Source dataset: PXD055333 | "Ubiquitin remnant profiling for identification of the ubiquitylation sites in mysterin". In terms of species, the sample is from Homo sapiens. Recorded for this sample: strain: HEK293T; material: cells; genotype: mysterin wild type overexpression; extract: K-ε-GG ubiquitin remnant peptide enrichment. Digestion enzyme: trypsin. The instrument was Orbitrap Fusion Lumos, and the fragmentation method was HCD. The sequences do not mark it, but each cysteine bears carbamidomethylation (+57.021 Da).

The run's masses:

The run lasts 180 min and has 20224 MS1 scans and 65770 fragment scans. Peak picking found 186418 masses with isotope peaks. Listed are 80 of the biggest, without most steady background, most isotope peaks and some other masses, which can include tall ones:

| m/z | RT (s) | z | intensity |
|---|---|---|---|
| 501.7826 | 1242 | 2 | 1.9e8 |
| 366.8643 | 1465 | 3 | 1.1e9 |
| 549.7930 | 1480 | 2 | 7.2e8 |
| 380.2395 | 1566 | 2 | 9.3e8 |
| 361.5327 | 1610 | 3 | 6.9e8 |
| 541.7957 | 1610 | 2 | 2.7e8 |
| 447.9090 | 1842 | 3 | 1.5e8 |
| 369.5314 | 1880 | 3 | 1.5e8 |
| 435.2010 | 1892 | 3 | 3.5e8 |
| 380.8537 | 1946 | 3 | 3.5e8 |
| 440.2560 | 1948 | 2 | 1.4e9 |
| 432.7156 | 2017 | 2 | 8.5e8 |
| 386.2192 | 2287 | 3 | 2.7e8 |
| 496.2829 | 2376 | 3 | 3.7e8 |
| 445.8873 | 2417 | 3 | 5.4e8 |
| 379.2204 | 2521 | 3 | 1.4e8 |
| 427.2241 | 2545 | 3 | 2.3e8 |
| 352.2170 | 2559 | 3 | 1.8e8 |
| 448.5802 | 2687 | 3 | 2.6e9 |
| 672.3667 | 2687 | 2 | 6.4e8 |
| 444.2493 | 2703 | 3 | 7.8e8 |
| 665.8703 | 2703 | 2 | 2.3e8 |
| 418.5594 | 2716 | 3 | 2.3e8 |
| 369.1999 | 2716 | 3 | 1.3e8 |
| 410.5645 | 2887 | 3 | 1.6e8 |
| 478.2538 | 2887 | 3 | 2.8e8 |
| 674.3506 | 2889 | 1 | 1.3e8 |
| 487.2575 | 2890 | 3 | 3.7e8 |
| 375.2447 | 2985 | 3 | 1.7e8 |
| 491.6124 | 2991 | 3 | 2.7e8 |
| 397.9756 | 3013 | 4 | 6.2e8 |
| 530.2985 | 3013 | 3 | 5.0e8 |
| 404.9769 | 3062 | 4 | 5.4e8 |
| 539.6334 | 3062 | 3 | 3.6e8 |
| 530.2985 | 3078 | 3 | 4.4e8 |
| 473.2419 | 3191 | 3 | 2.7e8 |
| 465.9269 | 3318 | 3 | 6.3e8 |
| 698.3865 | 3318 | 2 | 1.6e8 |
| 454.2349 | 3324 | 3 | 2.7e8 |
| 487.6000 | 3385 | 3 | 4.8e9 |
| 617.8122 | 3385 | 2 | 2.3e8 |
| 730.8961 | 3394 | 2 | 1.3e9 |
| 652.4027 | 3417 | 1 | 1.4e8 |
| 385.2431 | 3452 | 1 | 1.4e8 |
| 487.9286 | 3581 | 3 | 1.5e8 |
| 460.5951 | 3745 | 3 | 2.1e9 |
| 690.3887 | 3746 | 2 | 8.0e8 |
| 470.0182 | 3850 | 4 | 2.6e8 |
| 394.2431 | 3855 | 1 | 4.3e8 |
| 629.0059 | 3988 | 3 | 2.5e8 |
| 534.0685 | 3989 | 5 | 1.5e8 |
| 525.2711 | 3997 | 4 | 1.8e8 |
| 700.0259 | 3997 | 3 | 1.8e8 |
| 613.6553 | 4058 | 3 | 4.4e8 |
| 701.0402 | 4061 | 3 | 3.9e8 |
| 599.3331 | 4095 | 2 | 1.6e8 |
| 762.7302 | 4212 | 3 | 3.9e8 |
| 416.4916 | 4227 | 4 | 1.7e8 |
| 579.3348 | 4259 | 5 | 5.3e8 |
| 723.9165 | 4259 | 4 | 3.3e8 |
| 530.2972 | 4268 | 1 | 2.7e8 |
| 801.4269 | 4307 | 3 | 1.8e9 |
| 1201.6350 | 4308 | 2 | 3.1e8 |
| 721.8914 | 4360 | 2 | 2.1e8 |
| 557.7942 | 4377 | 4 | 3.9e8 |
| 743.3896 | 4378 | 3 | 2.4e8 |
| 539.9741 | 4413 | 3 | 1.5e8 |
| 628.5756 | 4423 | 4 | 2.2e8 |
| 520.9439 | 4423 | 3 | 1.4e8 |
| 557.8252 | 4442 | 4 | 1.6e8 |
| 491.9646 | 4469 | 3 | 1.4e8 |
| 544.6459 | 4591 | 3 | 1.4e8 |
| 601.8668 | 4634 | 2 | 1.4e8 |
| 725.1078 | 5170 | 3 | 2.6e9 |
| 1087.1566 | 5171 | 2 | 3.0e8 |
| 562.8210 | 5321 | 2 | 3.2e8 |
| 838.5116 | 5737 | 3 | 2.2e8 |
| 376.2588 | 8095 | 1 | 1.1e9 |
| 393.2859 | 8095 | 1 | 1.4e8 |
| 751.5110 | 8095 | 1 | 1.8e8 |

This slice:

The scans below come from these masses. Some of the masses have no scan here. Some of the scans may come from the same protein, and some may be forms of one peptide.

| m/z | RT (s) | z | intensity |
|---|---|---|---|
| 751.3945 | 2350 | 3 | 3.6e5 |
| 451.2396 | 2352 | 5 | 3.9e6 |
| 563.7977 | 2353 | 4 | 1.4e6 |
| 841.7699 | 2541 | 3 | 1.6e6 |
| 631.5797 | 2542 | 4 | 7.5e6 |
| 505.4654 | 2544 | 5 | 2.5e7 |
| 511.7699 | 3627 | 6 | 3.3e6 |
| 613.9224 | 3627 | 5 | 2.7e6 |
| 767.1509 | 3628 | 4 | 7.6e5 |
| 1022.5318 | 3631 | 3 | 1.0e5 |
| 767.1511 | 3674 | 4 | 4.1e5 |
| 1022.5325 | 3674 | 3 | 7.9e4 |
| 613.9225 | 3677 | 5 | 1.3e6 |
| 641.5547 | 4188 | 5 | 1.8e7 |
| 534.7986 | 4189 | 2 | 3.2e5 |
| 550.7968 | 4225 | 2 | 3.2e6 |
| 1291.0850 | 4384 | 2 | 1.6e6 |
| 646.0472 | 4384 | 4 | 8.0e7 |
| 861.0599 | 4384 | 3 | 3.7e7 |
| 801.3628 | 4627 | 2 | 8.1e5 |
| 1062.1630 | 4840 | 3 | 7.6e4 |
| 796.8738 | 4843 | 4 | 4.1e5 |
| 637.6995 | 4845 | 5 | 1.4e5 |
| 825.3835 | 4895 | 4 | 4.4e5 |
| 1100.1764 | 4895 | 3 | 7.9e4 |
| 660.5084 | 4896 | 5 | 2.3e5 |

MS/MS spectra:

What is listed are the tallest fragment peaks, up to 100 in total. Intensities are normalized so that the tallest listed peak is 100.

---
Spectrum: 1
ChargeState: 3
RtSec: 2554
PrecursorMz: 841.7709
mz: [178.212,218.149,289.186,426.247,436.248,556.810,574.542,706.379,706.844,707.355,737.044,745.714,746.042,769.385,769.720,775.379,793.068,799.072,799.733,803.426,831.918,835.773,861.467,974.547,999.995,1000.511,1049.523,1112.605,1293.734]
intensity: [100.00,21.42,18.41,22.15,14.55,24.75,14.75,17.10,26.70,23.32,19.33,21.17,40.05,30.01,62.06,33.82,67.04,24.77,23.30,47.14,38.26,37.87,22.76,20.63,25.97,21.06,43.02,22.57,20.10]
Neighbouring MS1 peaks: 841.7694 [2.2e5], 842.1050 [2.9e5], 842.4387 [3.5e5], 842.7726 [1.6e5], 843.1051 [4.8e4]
First choice: DRVEQIK[GG]EYHHLHQAVHAAK (0.90)
Protein: E3 ubiquitin-protein ligase RNF213 (RNF213, Q63HN8)
Peak labels: y19(3+) = 803.426, b16(2+) = 1049.523, b12(2+) = 831.918, p-18(3+) = 835.773, b11(2+) = 775.379, b10(2+) = 706.844, b15(2+) = 999.995, y8 = 861.467, y4 = 426.247, y2 = 218.149, y9 = 974.547, y3 = 289.186, y12(2+) = 706.379

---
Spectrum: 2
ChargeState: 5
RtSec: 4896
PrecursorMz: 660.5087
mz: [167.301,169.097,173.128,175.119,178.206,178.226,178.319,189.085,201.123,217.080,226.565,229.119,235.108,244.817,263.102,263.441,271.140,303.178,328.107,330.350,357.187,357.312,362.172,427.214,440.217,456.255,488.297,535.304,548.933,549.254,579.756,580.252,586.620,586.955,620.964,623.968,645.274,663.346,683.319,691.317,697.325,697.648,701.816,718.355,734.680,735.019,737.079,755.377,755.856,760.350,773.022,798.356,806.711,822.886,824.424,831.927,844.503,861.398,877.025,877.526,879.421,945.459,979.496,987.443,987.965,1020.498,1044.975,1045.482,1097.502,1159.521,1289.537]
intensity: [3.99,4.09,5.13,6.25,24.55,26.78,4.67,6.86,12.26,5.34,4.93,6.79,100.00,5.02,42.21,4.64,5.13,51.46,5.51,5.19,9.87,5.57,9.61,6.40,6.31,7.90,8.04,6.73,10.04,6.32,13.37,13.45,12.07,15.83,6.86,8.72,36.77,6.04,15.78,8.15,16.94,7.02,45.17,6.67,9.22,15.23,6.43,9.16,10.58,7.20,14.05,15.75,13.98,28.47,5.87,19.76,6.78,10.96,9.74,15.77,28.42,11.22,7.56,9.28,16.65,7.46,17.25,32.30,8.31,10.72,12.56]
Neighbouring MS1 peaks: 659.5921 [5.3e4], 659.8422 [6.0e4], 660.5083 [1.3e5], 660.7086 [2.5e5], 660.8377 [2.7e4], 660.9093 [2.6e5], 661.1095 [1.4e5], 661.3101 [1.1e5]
First choice: DFVNK[GG]YTDLDSELK[GG]IMCTVDHQDQR (0.85)
Protein: E3 ubiquitin-protein ligase RNF213 (RNF213, Q63HN8)
Peak labels: a2 = 235.108, y2 = 303.178, y11(2+) = 701.816, b2 = 263.102, y10(2+) = 645.274, y16(2+) iso1 = 1045.482, y12(2+) = 822.886, y13(2+) = 879.421, y16(2+) = 1044.975, y13(3+) iso1 = 586.955, y5 = 683.319, y6 = 798.356, y17(3+) iso1 = 735.019, y18(3+) = 773.022, y19(3+) = 806.711, y9(2+) iso1 = 580.252, y9(2+) = 579.756, y10 = 1289.537, internal-TV = 201.123, y13(3+) = 586.620, y12(3+) = 548.933, internal-NK[GG] = 357.187, b3 = 362.172, y17(3+) = 734.680, b8 = 1097.502, internal-VNK[GG] = 456.255, internal-DL = 229.119, b5 = 718.355, b8(2+) = 549.254, y1 = 175.119, internal-TV-28 = 173.128

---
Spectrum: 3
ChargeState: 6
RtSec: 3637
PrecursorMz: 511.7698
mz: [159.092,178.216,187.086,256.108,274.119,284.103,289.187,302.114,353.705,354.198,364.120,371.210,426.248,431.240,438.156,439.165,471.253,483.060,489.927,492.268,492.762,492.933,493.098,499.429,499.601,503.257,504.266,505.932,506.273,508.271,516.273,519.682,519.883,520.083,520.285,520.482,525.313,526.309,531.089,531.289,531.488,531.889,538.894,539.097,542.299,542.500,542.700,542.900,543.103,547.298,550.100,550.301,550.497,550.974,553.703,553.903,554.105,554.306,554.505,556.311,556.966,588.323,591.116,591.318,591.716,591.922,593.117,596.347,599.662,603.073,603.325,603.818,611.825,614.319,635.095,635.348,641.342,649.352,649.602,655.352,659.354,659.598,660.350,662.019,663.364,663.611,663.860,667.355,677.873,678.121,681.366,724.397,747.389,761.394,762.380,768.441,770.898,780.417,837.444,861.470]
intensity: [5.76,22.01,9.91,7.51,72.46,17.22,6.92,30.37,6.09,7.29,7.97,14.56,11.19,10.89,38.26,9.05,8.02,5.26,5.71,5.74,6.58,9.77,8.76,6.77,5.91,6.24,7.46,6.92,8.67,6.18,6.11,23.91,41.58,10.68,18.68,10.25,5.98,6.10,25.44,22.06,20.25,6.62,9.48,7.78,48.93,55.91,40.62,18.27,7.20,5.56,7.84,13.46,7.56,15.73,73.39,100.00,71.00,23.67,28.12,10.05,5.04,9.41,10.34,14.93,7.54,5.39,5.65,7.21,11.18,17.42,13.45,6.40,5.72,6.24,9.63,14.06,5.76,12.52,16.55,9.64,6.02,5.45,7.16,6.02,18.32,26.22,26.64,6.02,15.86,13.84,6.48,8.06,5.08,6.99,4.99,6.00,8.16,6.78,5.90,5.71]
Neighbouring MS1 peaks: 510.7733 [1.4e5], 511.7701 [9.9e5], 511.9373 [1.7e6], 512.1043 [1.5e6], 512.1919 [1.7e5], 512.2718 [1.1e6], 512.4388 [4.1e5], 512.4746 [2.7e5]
Against scan 1, this peptide measures about 542.28 Da heavier. Shared peaks include scan 1's y3, y4 and y8.
First choice: DWIK[GG]DRVEQIKEYHHLHQAVHAAK (0.55) or DWIKDRVEQIK[GG]EYHHLHQAVHAAK (0.35)
Positional isomers that this scan does not fully resolve.
Protein: E3 ubiquitin-protein ligase RNF213 (RNF213, Q63HN8)
Peak labels for the leading candidate: a2 = 274.119, b2 = 302.114, b2-18 = 284.103, y10(3+) = 371.210, y4 = 426.248, y8(2+) = 431.240, y10(2+) = 556.311, y13(2+) = 770.898, y12(3+) = 471.253, y7-17(2+) = 354.198, y6 = 596.347, y3 = 289.187, y5 = 525.313, immonium W = 159.092, y8 = 861.470, y14(3+) = 556.966, y13-17(2+) = 762.380

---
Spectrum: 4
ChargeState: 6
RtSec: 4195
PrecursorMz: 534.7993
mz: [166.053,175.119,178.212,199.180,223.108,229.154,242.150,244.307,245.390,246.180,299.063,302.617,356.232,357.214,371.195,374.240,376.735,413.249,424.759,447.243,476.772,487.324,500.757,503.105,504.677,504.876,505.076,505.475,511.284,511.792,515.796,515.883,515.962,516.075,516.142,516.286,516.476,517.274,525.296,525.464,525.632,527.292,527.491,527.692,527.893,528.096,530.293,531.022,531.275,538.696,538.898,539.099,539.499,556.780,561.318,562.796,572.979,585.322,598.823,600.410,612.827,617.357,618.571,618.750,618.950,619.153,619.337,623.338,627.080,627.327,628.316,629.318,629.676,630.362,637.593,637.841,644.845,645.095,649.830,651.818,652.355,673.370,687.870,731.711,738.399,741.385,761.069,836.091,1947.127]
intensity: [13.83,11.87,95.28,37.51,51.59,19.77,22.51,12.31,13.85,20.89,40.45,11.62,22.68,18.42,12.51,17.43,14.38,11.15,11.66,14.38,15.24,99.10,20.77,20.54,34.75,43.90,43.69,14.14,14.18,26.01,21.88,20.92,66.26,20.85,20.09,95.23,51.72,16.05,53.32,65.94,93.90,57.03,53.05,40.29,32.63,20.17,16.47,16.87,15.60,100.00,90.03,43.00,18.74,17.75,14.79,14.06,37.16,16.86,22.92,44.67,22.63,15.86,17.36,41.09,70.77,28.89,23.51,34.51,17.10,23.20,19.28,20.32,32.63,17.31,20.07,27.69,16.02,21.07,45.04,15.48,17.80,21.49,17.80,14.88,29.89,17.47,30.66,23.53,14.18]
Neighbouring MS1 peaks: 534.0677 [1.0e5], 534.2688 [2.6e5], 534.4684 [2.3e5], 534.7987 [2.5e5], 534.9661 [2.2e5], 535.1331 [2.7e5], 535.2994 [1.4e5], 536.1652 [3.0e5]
First choice: DRVEQIKEYHHLHQAVHAAK[GG]VILQVK (0.65) or DRVEQIK[GG]EYHHLHQAVHAAKVILQVK (0.25)
Positional isomers that this scan does not fully resolve.
Protein: E3 ubiquitin-protein ligase RNF213 (RNF213, Q63HN8)
Peak labels for the leading candidate: y4 = 487.324, b10(2+) = 649.830, y5 = 600.410, y2 = 246.180, y2-17 = 229.154, b5 = 628.316, y3-17 = 357.214, b6 = 741.385, y3 = 374.240, b6(2+) = 371.195

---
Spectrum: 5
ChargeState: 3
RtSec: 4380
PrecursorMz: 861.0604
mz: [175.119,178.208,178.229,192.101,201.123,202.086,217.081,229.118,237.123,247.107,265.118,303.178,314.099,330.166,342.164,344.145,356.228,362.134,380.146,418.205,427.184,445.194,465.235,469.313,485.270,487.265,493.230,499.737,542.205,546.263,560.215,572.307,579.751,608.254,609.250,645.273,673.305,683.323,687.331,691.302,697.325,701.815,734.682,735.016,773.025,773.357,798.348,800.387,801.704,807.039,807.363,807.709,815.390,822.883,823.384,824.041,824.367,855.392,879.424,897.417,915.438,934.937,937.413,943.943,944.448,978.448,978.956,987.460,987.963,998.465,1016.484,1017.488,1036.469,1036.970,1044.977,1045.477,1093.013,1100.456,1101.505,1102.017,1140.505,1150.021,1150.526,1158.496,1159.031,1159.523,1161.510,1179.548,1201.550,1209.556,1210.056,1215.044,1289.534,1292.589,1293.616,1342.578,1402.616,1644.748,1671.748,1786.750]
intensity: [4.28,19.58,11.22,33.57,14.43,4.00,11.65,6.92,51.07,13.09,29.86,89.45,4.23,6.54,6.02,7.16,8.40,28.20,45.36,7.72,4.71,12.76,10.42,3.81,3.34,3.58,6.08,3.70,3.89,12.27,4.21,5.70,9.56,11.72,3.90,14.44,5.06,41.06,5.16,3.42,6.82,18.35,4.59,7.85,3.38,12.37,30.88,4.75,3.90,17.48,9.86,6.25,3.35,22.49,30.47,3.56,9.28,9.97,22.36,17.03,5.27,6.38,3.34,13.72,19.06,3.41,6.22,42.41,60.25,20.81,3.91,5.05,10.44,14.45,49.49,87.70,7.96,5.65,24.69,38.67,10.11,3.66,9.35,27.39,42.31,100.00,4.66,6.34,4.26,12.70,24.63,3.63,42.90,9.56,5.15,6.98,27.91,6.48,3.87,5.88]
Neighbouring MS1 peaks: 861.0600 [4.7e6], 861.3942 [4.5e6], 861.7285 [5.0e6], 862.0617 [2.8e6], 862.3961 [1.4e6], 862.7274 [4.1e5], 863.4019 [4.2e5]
Compared with scan 2, the neutral mass is about 717.35 Da lighter. Shared peaks include scan 2's y10, y10(2+), y11(2+), y12(2+), y13(2+), y16(2+), y17(3+) and y18(3+). Shifted by that mass: scan 2's b8 to 380.146 (b3 here).
First choice: YTDLDSELK[GG]IMCTVDHQDQR (0.99)
Protein: E3 ubiquitin-protein ligase RNF213 (RNF213, Q63HN8)
Peak labels: y18(2+) iso1 = 1159.523, y2 = 303.178, y16(2+) iso1 = 1045.477, y15(2+) iso1 = 987.963, a2 = 237.123, y16(2+) = 1044.977, b3 = 380.146, y10 = 1289.534, y15(2+) = 987.460, y18(2+) = 1159.031, y5 = 683.323, y6 = 798.348, y12(2+) iso1 = 823.384, b2 = 265.118, b3-18 = 362.134, y11 = 1402.616, y9 = 1158.496, y19(2+) iso1 = 1210.056, y12(2+) = 822.883, y13(2+) = 879.424, y8 = 998.465, y14(2+) iso1 = 944.448, y11(2+) = 701.815, y7 = 897.417, y16-17(2+) iso1 = 1036.970, y10(2+) = 645.273, internal-TV = 201.123, y14(2+) = 943.943, b2-18 = 247.107, internal-TDLD = 445.194, y19(2+) = 1209.556, y4 = 546.263, b5 = 608.254, internal-TD = 217.081, y16-17(2+) = 1036.469, a4 = 465.235, p-17(3+) = 855.392, y9(2+) = 579.751, y18-17(2+) = 1150.526, internal-LK[GG] = 356.228, y17-17(2+) = 1093.013, y17(3+) iso1 = 735.016, y3 = 418.205, internal-DLD = 344.145, internal-DL = 229.118, internal-TDL = 330.166, y12 = 1644.748, y14-18(2+) = 934.937, b9 = 1179.548, y15-17(2+) = 978.956, b4 = 493.230, y5(2+) = 342.164, internal-SELK[GG] = 572.307, y17(3+) = 734.682, y1 = 175.119, internal-LK[GG]I = 469.313, y8(2+) = 499.737, y18-18(2+) = 1150.021, y15-18(2+) = 978.448, y18(3+) = 773.025, b8 = 937.413, internal-ELK[GG] = 485.270

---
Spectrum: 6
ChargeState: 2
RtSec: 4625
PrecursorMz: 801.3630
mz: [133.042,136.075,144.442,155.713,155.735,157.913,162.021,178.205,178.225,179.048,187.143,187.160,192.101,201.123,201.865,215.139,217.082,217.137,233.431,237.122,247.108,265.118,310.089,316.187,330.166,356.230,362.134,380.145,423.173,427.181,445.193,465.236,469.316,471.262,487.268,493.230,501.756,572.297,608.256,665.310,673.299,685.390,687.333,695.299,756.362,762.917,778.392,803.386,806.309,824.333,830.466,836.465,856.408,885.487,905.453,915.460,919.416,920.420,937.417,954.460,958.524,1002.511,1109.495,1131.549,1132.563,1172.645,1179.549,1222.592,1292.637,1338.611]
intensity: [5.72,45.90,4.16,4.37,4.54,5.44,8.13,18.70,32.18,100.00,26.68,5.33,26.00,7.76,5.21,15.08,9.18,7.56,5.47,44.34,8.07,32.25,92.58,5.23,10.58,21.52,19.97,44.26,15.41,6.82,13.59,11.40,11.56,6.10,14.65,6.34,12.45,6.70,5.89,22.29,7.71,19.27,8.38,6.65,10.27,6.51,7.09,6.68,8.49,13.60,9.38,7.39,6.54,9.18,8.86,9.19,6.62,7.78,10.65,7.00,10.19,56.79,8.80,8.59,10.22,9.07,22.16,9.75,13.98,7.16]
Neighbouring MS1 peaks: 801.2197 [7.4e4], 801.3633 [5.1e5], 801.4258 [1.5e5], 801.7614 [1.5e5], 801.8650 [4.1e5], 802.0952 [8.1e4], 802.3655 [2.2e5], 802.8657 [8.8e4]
Relative to scan 5, this peptide measures about 979.45 Da lighter. Recurring here: that scan's b2, b3, b4, b5, b8 and b9. Shifted by that mass: scan 5's y9 to 179.048 (y1 here), y10 to 310.089 (y2 here), y11 to 423.173 (y3 here), y12 to 665.310 (y4 here).
First choice: YTDLDSELK[GG]IMC (0.99)
Protein: E3 ubiquitin-protein ligase RNF213 (RNF213, Q63HN8)
Peak labels: y1 = 179.048, y2 = 310.089, immonium Y = 136.075, a2 = 237.122, b3 = 380.145, b2 = 265.118, y4 = 665.310, b9 = 1179.549, internal-LK[GG] = 356.230, b3-18 = 362.134, y3 = 423.173, internal-K[GG]IM = 487.268, b10 = 1292.637, b7 = 824.333, internal-TDLD = 445.193, internal-LK[GG]I = 469.316, a4 = 465.236, b8 = 937.417, internal-TDL = 330.166, y9 = 1222.592, internal-TD = 217.082, y8 = 1109.495, b2-18 = 247.108, y5 = 778.392, b4 = 493.230, b5 = 608.256, immonium C(cam) = 133.042

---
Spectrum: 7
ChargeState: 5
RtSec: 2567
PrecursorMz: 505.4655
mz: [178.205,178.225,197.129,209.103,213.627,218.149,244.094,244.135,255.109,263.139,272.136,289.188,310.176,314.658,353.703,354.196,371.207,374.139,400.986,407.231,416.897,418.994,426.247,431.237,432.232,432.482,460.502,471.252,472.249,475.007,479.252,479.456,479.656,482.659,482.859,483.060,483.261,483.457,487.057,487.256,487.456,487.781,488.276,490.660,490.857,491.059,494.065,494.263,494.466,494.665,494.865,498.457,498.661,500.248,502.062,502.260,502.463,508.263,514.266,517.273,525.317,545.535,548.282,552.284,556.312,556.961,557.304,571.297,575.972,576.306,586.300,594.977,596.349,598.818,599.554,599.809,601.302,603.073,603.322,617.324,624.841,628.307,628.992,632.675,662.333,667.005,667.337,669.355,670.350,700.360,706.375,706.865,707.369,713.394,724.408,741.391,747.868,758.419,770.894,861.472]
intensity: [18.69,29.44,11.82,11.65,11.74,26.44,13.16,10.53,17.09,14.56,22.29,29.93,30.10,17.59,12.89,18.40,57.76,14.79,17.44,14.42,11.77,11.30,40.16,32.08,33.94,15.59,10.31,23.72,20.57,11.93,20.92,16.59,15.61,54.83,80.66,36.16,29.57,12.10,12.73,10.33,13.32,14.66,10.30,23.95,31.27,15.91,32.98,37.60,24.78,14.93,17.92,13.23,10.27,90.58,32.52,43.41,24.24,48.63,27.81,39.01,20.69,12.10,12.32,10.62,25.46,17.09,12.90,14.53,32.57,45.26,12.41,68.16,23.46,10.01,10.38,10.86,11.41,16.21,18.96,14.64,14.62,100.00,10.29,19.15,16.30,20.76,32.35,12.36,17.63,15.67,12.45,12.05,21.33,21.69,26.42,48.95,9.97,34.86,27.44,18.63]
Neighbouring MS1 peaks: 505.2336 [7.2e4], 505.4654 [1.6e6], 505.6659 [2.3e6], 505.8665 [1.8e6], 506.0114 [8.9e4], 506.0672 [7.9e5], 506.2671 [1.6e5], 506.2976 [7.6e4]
Same neutral mass as scan 1, at another charge and at about the same time. The peaks in common include that scan's y2, y3, y4, y8 and y12(2+).
First choice: DRVEQIK[GG]EYHHLHQAVHAAK (0.99)
Protein: E3 ubiquitin-protein ligase RNF213 (RNF213, Q63HN8)
Peak labels: b5 = 628.307, b4 = 500.248, y14(3+) = 594.977, b3 = 371.207, b6 = 741.391, p-17(5+) iso1 = 502.260, y4 = 426.247, p-17(5+) = 502.062, b15(3+) iso1 = 667.337, y8(2+) = 431.237, y3 = 289.188, b7-18(2+) = 483.261, y13(3+) = 514.266, y13(2+) = 770.894, y2 = 218.149, y7 = 724.408, y10(2+) = 556.312, p-17(5+) iso2 = 502.463, y12(3+) = 471.252, y6 = 596.349, b2 = 272.136, a6 = 713.394, b15(3+) = 667.005, y5 = 525.317, y15(3+) = 632.675, y8 = 861.472, y7-17(2+) = 354.196, b5(2+) = 314.658, b2-17 = 255.109, y9(2+) = 487.781, y11(2+) = 624.841, y12(2+) = 706.375, b8-17(2+) = 548.282, y11(3+) = 416.897, y4(2+) = 213.627, internal-HA = 209.103

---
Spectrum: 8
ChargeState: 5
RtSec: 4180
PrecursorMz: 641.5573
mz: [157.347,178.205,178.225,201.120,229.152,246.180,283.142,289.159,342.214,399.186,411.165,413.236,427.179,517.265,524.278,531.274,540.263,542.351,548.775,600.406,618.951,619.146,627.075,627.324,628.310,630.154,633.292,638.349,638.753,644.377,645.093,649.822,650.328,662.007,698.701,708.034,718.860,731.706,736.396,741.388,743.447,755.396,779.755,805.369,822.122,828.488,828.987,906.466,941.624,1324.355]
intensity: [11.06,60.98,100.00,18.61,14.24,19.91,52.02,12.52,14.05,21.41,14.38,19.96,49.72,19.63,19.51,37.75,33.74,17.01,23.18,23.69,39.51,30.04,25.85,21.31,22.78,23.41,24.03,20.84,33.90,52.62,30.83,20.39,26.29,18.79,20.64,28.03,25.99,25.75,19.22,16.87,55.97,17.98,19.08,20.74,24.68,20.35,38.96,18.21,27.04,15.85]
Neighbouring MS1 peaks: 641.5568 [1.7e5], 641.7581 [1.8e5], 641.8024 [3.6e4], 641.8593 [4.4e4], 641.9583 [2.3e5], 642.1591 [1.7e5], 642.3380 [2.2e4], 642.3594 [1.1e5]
First choice: DRVEQIKEYHHLHQAVHAAK[GG]VILQVK (0.85)
Protein: E3 ubiquitin-protein ligase RNF213 (RNF213, Q63HN8)
Peak labels: y14(2+) iso1 = 828.987, y7 = 941.624, b10(2+) iso1 = 650.328, y5 = 600.406, b5 = 628.310, b10(2+) = 649.822, y14(2+) = 828.488, y2 = 246.180, b16(3+) = 662.007, b22(3+) = 906.466, y9(2+) = 542.351, b6 = 741.388, y2-17 = 229.152

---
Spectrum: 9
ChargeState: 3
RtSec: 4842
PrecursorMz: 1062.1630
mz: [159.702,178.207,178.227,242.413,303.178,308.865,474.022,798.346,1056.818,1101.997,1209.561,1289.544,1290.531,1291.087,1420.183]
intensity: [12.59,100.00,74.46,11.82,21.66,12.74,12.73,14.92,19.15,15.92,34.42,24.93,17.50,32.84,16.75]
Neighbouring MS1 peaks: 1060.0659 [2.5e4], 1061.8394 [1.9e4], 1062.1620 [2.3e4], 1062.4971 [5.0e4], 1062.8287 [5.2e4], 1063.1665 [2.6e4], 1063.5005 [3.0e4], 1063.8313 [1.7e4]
Compared with scan 2, this peptide measures about 114.04 Da lighter. Recurring here: that scan's y2, y6 and y10.
First choice: DFVNKYTDLDSELK[GG]IMCTVDHQDQR (0.60)
Protein: E3 ubiquitin-protein ligase RNF213 (RNF213, Q63HN8), if the peptide is right
Peak labels: y19(2+) = 1209.561, y20(2+) = 1291.087, y10 = 1289.544, y2 = 303.178, y6 = 798.346

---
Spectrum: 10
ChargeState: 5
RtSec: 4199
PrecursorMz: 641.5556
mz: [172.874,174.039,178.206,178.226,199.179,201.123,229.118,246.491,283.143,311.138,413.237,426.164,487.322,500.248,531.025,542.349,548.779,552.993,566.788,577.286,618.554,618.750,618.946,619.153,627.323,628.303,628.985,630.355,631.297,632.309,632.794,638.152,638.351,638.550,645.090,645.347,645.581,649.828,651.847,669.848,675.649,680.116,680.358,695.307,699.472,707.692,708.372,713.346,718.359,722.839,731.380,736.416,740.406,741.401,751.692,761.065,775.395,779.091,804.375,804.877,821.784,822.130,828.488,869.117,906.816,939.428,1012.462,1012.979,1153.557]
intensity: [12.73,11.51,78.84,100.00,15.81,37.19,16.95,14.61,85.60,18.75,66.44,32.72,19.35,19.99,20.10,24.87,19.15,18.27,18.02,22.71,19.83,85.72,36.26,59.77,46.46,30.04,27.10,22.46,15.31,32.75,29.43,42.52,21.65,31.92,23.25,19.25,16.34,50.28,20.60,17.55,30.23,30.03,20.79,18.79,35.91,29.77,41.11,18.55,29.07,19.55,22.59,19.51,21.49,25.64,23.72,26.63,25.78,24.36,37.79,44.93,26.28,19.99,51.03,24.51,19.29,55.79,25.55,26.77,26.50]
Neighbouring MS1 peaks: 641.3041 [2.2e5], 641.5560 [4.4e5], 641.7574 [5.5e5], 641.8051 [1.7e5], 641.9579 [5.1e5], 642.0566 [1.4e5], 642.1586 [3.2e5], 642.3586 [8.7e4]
The same precursor as scan 8 and at about the same time. Shared peaks include scan 8's b5, b6, b10(2+), y9(2+) and y14(2+).
First choice: DRVEQIKEYHHLHQAVHAAK[GG]VILQVK (0.75) or DRVEQIKEYHHLHQAVHAAKVILQVK[GG] (0.15)
Positional isomers that this scan does not fully resolve.
Protein: E3 ubiquitin-protein ligase RNF213 (RNF213, Q63HN8)
Peak labels for the leading candidate: y14(2+) = 828.488, b10(2+) = 649.828, p-17(5+) = 638.152, y6 = 699.472, p-17(5+) iso2 = 638.550, b5 = 628.303, b17(3+) = 707.692, b11(2+) = 718.359, b15(3+) = 628.985, y20(3+) = 821.784, b6 = 741.401, y9(2+) = 542.349, y19(3+) = 779.091, b18(3+) = 731.380, p-17(5+) iso1 = 638.351, b4 = 500.248, y25(5+) = 618.554, y4 = 487.322

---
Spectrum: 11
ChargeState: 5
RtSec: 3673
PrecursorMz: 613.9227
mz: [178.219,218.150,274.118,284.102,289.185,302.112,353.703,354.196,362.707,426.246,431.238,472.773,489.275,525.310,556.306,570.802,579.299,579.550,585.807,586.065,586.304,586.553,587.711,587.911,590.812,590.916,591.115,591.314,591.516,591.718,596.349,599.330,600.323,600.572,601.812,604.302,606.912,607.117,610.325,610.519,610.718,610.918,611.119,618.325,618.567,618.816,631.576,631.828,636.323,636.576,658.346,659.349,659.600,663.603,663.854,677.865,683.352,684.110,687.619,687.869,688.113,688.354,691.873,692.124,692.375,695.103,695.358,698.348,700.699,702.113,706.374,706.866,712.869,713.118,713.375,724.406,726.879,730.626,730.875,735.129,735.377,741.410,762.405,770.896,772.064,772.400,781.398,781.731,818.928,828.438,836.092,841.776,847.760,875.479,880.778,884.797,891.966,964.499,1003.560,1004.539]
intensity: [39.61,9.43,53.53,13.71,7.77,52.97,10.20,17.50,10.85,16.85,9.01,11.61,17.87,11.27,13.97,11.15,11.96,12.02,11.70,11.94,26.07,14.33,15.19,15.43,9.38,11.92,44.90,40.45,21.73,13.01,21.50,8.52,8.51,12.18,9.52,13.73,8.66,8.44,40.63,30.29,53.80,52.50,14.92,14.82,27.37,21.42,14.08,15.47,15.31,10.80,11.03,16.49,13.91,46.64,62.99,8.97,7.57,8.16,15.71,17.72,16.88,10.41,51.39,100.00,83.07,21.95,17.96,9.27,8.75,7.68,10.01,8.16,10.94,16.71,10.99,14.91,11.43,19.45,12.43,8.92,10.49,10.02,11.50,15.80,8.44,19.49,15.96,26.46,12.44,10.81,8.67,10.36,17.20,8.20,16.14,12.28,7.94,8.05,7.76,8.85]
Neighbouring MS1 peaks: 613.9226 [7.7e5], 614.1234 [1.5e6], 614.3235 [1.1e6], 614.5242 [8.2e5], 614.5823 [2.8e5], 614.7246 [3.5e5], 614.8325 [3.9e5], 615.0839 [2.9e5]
Against scan 7, this peptide measures about 542.29 Da heavier. Recurring here: that scan's y4, y5, y6, y7, y8(2+), y10(2+), y12(2+) and y13(2+). Moved by the same mass, divided by the ion's charge: scan 7's b5(2+) to 585.807 (b9(2+) here), b15(3+) to 847.760 (b19(3+) here).
First choice: DWIKDRVEQIK[GG]EYHHLHQAVHAAK (0.85) or DWIK[GG]DRVEQIKEYHHLHQAVHAAK (0.10)
Positional isomers that this scan does not fully resolve.
Protein: E3 ubiquitin-protein ligase RNF213 (RNF213, Q63HN8)
Peak labels for the leading candidate: p-17(5+) iso1 = 610.718, a2 = 274.118, b2 = 302.112, p-17(5+) iso2 = 610.918, p-18(5+) = 610.325, p-17(5+) = 610.519, b17(3+) iso1 = 781.731, y6 = 596.349, y7-17(2+) = 354.196, b19(3+) = 847.760, y4 = 426.246, b20(3+) = 880.778, b17(3+) = 781.398, y13(2+) = 770.896, p-17(5+) iso3 = 611.119, y7 = 724.406, y10(2+) = 556.306, b2-18 = 284.102, b12-18(2+) = 818.928, y23(5+) = 590.916, b9(2+) = 585.807, y5 = 525.310, y7(2+) = 362.707, y20(3+) = 841.776, y12(2+) = 706.374, y2 = 218.150, y8(2+) = 431.238, y14(2+) = 891.966, y3 = 289.185

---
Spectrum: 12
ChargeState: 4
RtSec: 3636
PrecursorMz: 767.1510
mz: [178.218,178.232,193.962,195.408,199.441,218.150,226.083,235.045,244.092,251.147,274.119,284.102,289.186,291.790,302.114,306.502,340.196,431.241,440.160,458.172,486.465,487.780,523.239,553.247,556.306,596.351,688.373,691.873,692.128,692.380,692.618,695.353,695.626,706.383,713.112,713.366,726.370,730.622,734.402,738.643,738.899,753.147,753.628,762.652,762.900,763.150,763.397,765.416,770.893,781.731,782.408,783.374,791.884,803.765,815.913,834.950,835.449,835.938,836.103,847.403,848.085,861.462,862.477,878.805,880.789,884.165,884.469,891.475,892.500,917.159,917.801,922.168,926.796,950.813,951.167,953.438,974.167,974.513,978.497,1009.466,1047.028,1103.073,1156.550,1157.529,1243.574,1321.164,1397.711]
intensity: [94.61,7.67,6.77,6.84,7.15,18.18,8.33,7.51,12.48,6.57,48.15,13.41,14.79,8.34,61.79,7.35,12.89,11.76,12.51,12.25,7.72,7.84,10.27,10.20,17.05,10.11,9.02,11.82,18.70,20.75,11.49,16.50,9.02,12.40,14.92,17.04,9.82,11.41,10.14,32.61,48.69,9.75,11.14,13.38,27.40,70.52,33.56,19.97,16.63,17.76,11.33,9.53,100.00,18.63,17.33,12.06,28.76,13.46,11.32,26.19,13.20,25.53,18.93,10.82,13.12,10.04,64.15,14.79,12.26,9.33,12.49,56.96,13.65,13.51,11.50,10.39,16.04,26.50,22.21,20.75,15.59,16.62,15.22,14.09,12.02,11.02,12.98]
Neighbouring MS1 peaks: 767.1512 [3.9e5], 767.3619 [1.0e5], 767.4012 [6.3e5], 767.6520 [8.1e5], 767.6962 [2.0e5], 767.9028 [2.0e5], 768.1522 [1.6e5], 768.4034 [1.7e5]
Same neutral mass as scan 11, in a different charge state. A modification may sit on another residue here, which would move the fragments between the two sites. Shared peaks include scan 11's b20(3+), y2, y3, y6, y8(2+), y10(2+), y12(2+) and y13(2+).
First choice: DWIK[GG]DRVEQIKEYHHLHQAVHAAK (0.95)
Protein: E3 ubiquitin-protein ligase RNF213 (RNF213, Q63HN8)
Peak labels: p-17(4+) iso1 = 763.150, y21(3+) = 884.469, b2 = 302.114, y22(3+) = 922.168, a2 = 274.119, b11(2+) = 763.397, p-17(4+) = 762.900, y8 = 861.462, y22(4+) iso2 = 692.380, y19(3+) = 765.416, y22(4+) iso1 = 692.128, y20(3+) = 803.765, y2 = 218.150, y10(2+) = 556.306, y18(3+) = 713.366, y13(2+) = 770.893, b16(2+) = 1103.073, y3 = 289.186, y15(2+) = 891.475, b2-18 = 284.102, p-18(4+) = 762.652, b20(3+) = 880.789, b10 = 1397.711, y12(2+) = 706.383, y14(2+) = 834.950, y22(4+) = 691.873, y8(2+) = 431.241, y6 = 596.351, y9(2+) = 487.780

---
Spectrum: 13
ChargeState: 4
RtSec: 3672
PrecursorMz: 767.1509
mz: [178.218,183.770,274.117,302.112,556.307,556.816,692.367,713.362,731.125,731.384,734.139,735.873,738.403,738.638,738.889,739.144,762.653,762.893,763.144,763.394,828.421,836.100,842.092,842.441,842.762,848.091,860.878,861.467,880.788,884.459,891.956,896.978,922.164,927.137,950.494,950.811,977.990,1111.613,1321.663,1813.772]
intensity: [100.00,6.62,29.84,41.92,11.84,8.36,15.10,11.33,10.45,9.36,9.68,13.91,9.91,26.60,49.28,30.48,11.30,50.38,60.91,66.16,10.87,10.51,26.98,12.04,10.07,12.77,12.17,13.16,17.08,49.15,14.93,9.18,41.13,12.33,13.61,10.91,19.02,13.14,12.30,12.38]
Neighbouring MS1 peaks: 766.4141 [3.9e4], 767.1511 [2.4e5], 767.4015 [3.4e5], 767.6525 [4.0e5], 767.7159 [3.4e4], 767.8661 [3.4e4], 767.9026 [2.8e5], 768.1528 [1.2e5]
The same precursor as scan 12. A modification may sit on another residue here, which would move the fragments between the two sites. Recurring here: that scan's b2, b20(3+), y8, y10(2+), y21(3+) and y22(3+).
First choice: DWIKDRVEQIK[GG]EYHHLHQAVHAAK (0.85)
Protein: E3 ubiquitin-protein ligase RNF213 (RNF213, Q63HN8)
Peak labels: p-17(4+) iso2 = 763.394, p-17(4+) iso1 = 763.144, p-17(4+) = 762.893, y21(3+) = 884.459, b2 = 302.112, y22(3+) = 922.164, a2 = 274.117, b14(2+) = 977.990, b20(3+) = 880.788, y14(2+) = 891.956, y8 = 861.467, y10 = 1111.613, y10(2+) = 556.307, p-18(4+) = 762.653

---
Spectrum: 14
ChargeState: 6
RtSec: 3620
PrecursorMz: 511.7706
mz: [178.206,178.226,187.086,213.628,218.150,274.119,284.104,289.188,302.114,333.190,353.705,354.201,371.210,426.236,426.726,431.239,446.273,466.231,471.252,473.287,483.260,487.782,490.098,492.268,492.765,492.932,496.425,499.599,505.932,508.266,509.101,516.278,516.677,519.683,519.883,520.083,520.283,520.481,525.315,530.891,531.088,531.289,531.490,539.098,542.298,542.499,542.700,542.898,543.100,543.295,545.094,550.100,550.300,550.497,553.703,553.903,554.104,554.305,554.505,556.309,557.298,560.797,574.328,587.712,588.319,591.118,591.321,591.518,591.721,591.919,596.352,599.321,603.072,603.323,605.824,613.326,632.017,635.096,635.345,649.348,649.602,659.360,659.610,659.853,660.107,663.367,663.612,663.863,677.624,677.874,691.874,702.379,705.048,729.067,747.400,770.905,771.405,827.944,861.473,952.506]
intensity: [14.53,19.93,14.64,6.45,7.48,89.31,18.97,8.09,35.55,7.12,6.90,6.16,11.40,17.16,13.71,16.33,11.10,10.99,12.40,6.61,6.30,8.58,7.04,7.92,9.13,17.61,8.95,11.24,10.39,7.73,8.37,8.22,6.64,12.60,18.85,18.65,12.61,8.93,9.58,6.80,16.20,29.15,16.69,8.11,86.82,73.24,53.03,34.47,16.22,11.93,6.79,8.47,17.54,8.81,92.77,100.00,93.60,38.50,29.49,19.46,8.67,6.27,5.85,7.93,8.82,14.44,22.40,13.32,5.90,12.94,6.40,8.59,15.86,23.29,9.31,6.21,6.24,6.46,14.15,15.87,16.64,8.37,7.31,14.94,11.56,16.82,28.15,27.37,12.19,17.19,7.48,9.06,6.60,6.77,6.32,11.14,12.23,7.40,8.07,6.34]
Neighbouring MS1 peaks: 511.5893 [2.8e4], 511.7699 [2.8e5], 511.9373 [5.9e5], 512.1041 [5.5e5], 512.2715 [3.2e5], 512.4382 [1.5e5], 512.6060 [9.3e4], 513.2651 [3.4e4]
The same neutral mass as scan 11, at another charge. Recurring here: scan 11's b2, y2, y3, y5, y6, y8(2+) and y10(2+).
First choice: DWIKDRVEQIK[GG]EYHHLHQAVHAAK (0.60) or DWIK[GG]DRVEQIKEYHHLHQAVHAAK (0.35)
Positional isomers that this scan does not fully resolve.
Protein: E3 ubiquitin-protein ligase RNF213 (RNF213, Q63HN8)
Peak labels for the leading candidate: a2 = 274.119, b2 = 302.114, y10(2+) = 556.309, b2-18 = 284.104, y8(2+) = 431.239, y12(3+) = 471.252, b4 = 543.295, y10(3+) = 371.210, y5 = 525.315, y9(2+) = 487.782, y3 = 289.188, y8 = 861.473, y2 = 218.150, b12(2+) = 827.944, y4(2+) = 213.628, y6 = 596.352, y7-17(2+) = 354.201

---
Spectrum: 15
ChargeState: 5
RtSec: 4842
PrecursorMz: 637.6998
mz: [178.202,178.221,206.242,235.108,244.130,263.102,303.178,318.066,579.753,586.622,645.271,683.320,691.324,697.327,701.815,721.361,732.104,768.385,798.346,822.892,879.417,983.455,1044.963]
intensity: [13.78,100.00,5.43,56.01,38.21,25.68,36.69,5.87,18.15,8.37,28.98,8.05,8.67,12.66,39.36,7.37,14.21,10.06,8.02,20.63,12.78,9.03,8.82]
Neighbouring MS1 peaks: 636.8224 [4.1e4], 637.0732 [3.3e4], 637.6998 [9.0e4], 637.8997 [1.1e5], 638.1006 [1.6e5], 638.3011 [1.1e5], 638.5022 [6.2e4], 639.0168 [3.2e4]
Against scan 2, the neutral mass is about 114.04 Da lighter. Shared peaks include that scan's y6, y9(2+), y10(2+), y11(2+), y12(2+), y13(2+), y13(3+) and y16(2+). Moved by the same mass: that scan's b8 to 983.455.
First choice: DFVNKYTDLDSELK[GG]IMCTVDHQDQR (0.90)
Protein: E3 ubiquitin-protein ligase RNF213 (RNF213, Q63HN8)
Peak labels: a2 = 235.108, y11(2+) = 701.815, y2 = 303.178, y10(2+) = 645.271, b2 = 263.102, y12(2+) = 822.892, y9(2+) = 579.753, y13(2+) = 879.417, b8 = 983.455, y16(2+) = 1044.963, y13(3+) = 586.622, y5 = 683.320, y6 = 798.346

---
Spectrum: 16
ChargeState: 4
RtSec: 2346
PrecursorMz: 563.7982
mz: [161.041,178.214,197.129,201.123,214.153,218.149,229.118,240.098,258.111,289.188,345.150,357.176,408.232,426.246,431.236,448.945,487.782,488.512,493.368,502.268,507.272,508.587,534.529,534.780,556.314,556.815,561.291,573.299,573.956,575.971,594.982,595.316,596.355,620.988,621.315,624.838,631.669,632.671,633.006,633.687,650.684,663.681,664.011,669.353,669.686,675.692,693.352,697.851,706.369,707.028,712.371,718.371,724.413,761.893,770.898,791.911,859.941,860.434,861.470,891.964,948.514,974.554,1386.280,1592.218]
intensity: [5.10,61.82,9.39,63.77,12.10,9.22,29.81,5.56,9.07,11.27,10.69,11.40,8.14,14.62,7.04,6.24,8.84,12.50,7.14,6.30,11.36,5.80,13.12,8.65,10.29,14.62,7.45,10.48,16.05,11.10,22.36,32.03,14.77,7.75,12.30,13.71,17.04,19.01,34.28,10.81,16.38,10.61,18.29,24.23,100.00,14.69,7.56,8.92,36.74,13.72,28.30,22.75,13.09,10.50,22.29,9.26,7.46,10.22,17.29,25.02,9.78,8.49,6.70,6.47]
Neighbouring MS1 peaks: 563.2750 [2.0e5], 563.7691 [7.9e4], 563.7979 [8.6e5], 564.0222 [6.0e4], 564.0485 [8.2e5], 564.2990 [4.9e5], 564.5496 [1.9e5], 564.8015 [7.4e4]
Compared with scan 1, this peptide measures about 271.13 Da lighter. Shared peaks include that scan's y2, y3, y4, y8, y9 and y12(2+).
First choice: VEQIK[GG]EYHHLHQAVHAAK (0.99)
Protein: E3 ubiquitin-protein ligase RNF213 (RNF213, Q63HN8)
Peak labels: a2 = 201.123, y12(2+) = 706.369, y15(3+) iso1 = 633.006, y14(3+) iso1 = 595.316, b2 = 229.118, y14(2+) = 891.964, y17(3+) = 718.371, y14(3+) = 594.982, y13(2+) = 770.898, y15(3+) = 632.671, y8 = 861.470, y6 = 596.355, y4 = 426.246, y11(2+) = 624.838, y7 = 724.413, b3 = 357.176, y3 = 289.188, y13-18(2+) = 761.893, y10(2+) = 556.314, y15(2+) = 948.514, y2 = 218.149, y12-17(2+) = 697.851, y9(2+) = 487.782, y9 = 974.554, y8(2+) = 431.236

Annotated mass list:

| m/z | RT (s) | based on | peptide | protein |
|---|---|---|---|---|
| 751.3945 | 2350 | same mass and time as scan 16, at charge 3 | VEQIK[GG]EYHHLHQAVHAAK | RNF213 |
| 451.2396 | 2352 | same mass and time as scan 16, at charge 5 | VEQIK[GG]EYHHLHQAVHAAK | RNF213 |
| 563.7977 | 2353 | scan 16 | VEQIK[GG]EYHHLHQAVHAAK | RNF213 |
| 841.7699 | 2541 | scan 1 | DRVEQIK[GG]EYHHLHQAVHAAK | RNF213 |
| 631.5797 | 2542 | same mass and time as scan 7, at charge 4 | DRVEQIK[GG]EYHHLHQAVHAAK | RNF213 |
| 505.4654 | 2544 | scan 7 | DRVEQIK[GG]EYHHLHQAVHAAK | RNF213 |
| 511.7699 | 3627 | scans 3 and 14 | DWIKDRVEQIK[GG]EYHHLHQAVHAAK (site uncertain) | RNF213 |
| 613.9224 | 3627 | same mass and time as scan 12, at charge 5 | DWIK[GG]DRVEQIKEYHHLHQAVHAAK | RNF213 |
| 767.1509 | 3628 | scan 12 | DWIK[GG]DRVEQIKEYHHLHQAVHAAK | RNF213 |
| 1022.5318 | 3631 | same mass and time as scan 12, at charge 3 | DWIK[GG]DRVEQIKEYHHLHQAVHAAK | RNF213 |
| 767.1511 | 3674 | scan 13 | DWIKDRVEQIK[GG]EYHHLHQAVHAAK | RNF213 |
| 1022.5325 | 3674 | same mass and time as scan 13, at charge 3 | DWIKDRVEQIK[GG]EYHHLHQAVHAAK | RNF213 |
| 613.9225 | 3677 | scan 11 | DWIKDRVEQIK[GG]EYHHLHQAVHAAK (site uncertain) | RNF213 |
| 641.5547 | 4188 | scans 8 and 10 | DRVEQIKEYHHLHQAVHAAK[GG]VILQVK | RNF213 |
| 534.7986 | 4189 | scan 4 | DRVEQIKEYHHLHQAVHAAK[GG]VILQVK (site uncertain) | RNF213 |
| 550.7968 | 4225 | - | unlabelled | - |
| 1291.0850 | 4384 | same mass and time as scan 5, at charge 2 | YTDLDSELK[GG]IMCTVDHQDQR | RNF213 |
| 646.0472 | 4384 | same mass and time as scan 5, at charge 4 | YTDLDSELK[GG]IMCTVDHQDQR | RNF213 |
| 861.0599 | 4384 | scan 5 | YTDLDSELK[GG]IMCTVDHQDQR | RNF213 |
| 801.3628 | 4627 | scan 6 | YTDLDSELK[GG]IMC | RNF213 |
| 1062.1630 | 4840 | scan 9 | DFVNKYTDLDSELK[GG]IMCTVDHQDQR (uncertain) | RNF213, if the peptide is right |
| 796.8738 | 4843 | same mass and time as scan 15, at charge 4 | DFVNKYTDLDSELK[GG]IMCTVDHQDQR | RNF213 |
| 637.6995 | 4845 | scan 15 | DFVNKYTDLDSELK[GG]IMCTVDHQDQR | RNF213 |
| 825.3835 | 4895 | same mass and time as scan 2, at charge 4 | DFVNK[GG]YTDLDSELK[GG]IMCTVDHQDQR | RNF213 |
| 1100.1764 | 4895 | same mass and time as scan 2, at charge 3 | DFVNK[GG]YTDLDSELK[GG]IMCTVDHQDQR | RNF213 |
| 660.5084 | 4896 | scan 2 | DFVNK[GG]YTDLDSELK[GG]IMCTVDHQDQR | RNF213 |

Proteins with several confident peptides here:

- Scans 1, 2, 3, 4, 5, 6, 7, 8, 10, 11, 12, 13, 14, 15 and 16: 7 peptides of E3 ubiquitin-protein ligase RNF213 (RNF213, Q63HN8). These scans cover residues 1309-1363 of its 5207 residues. Scan 9 may belong here too.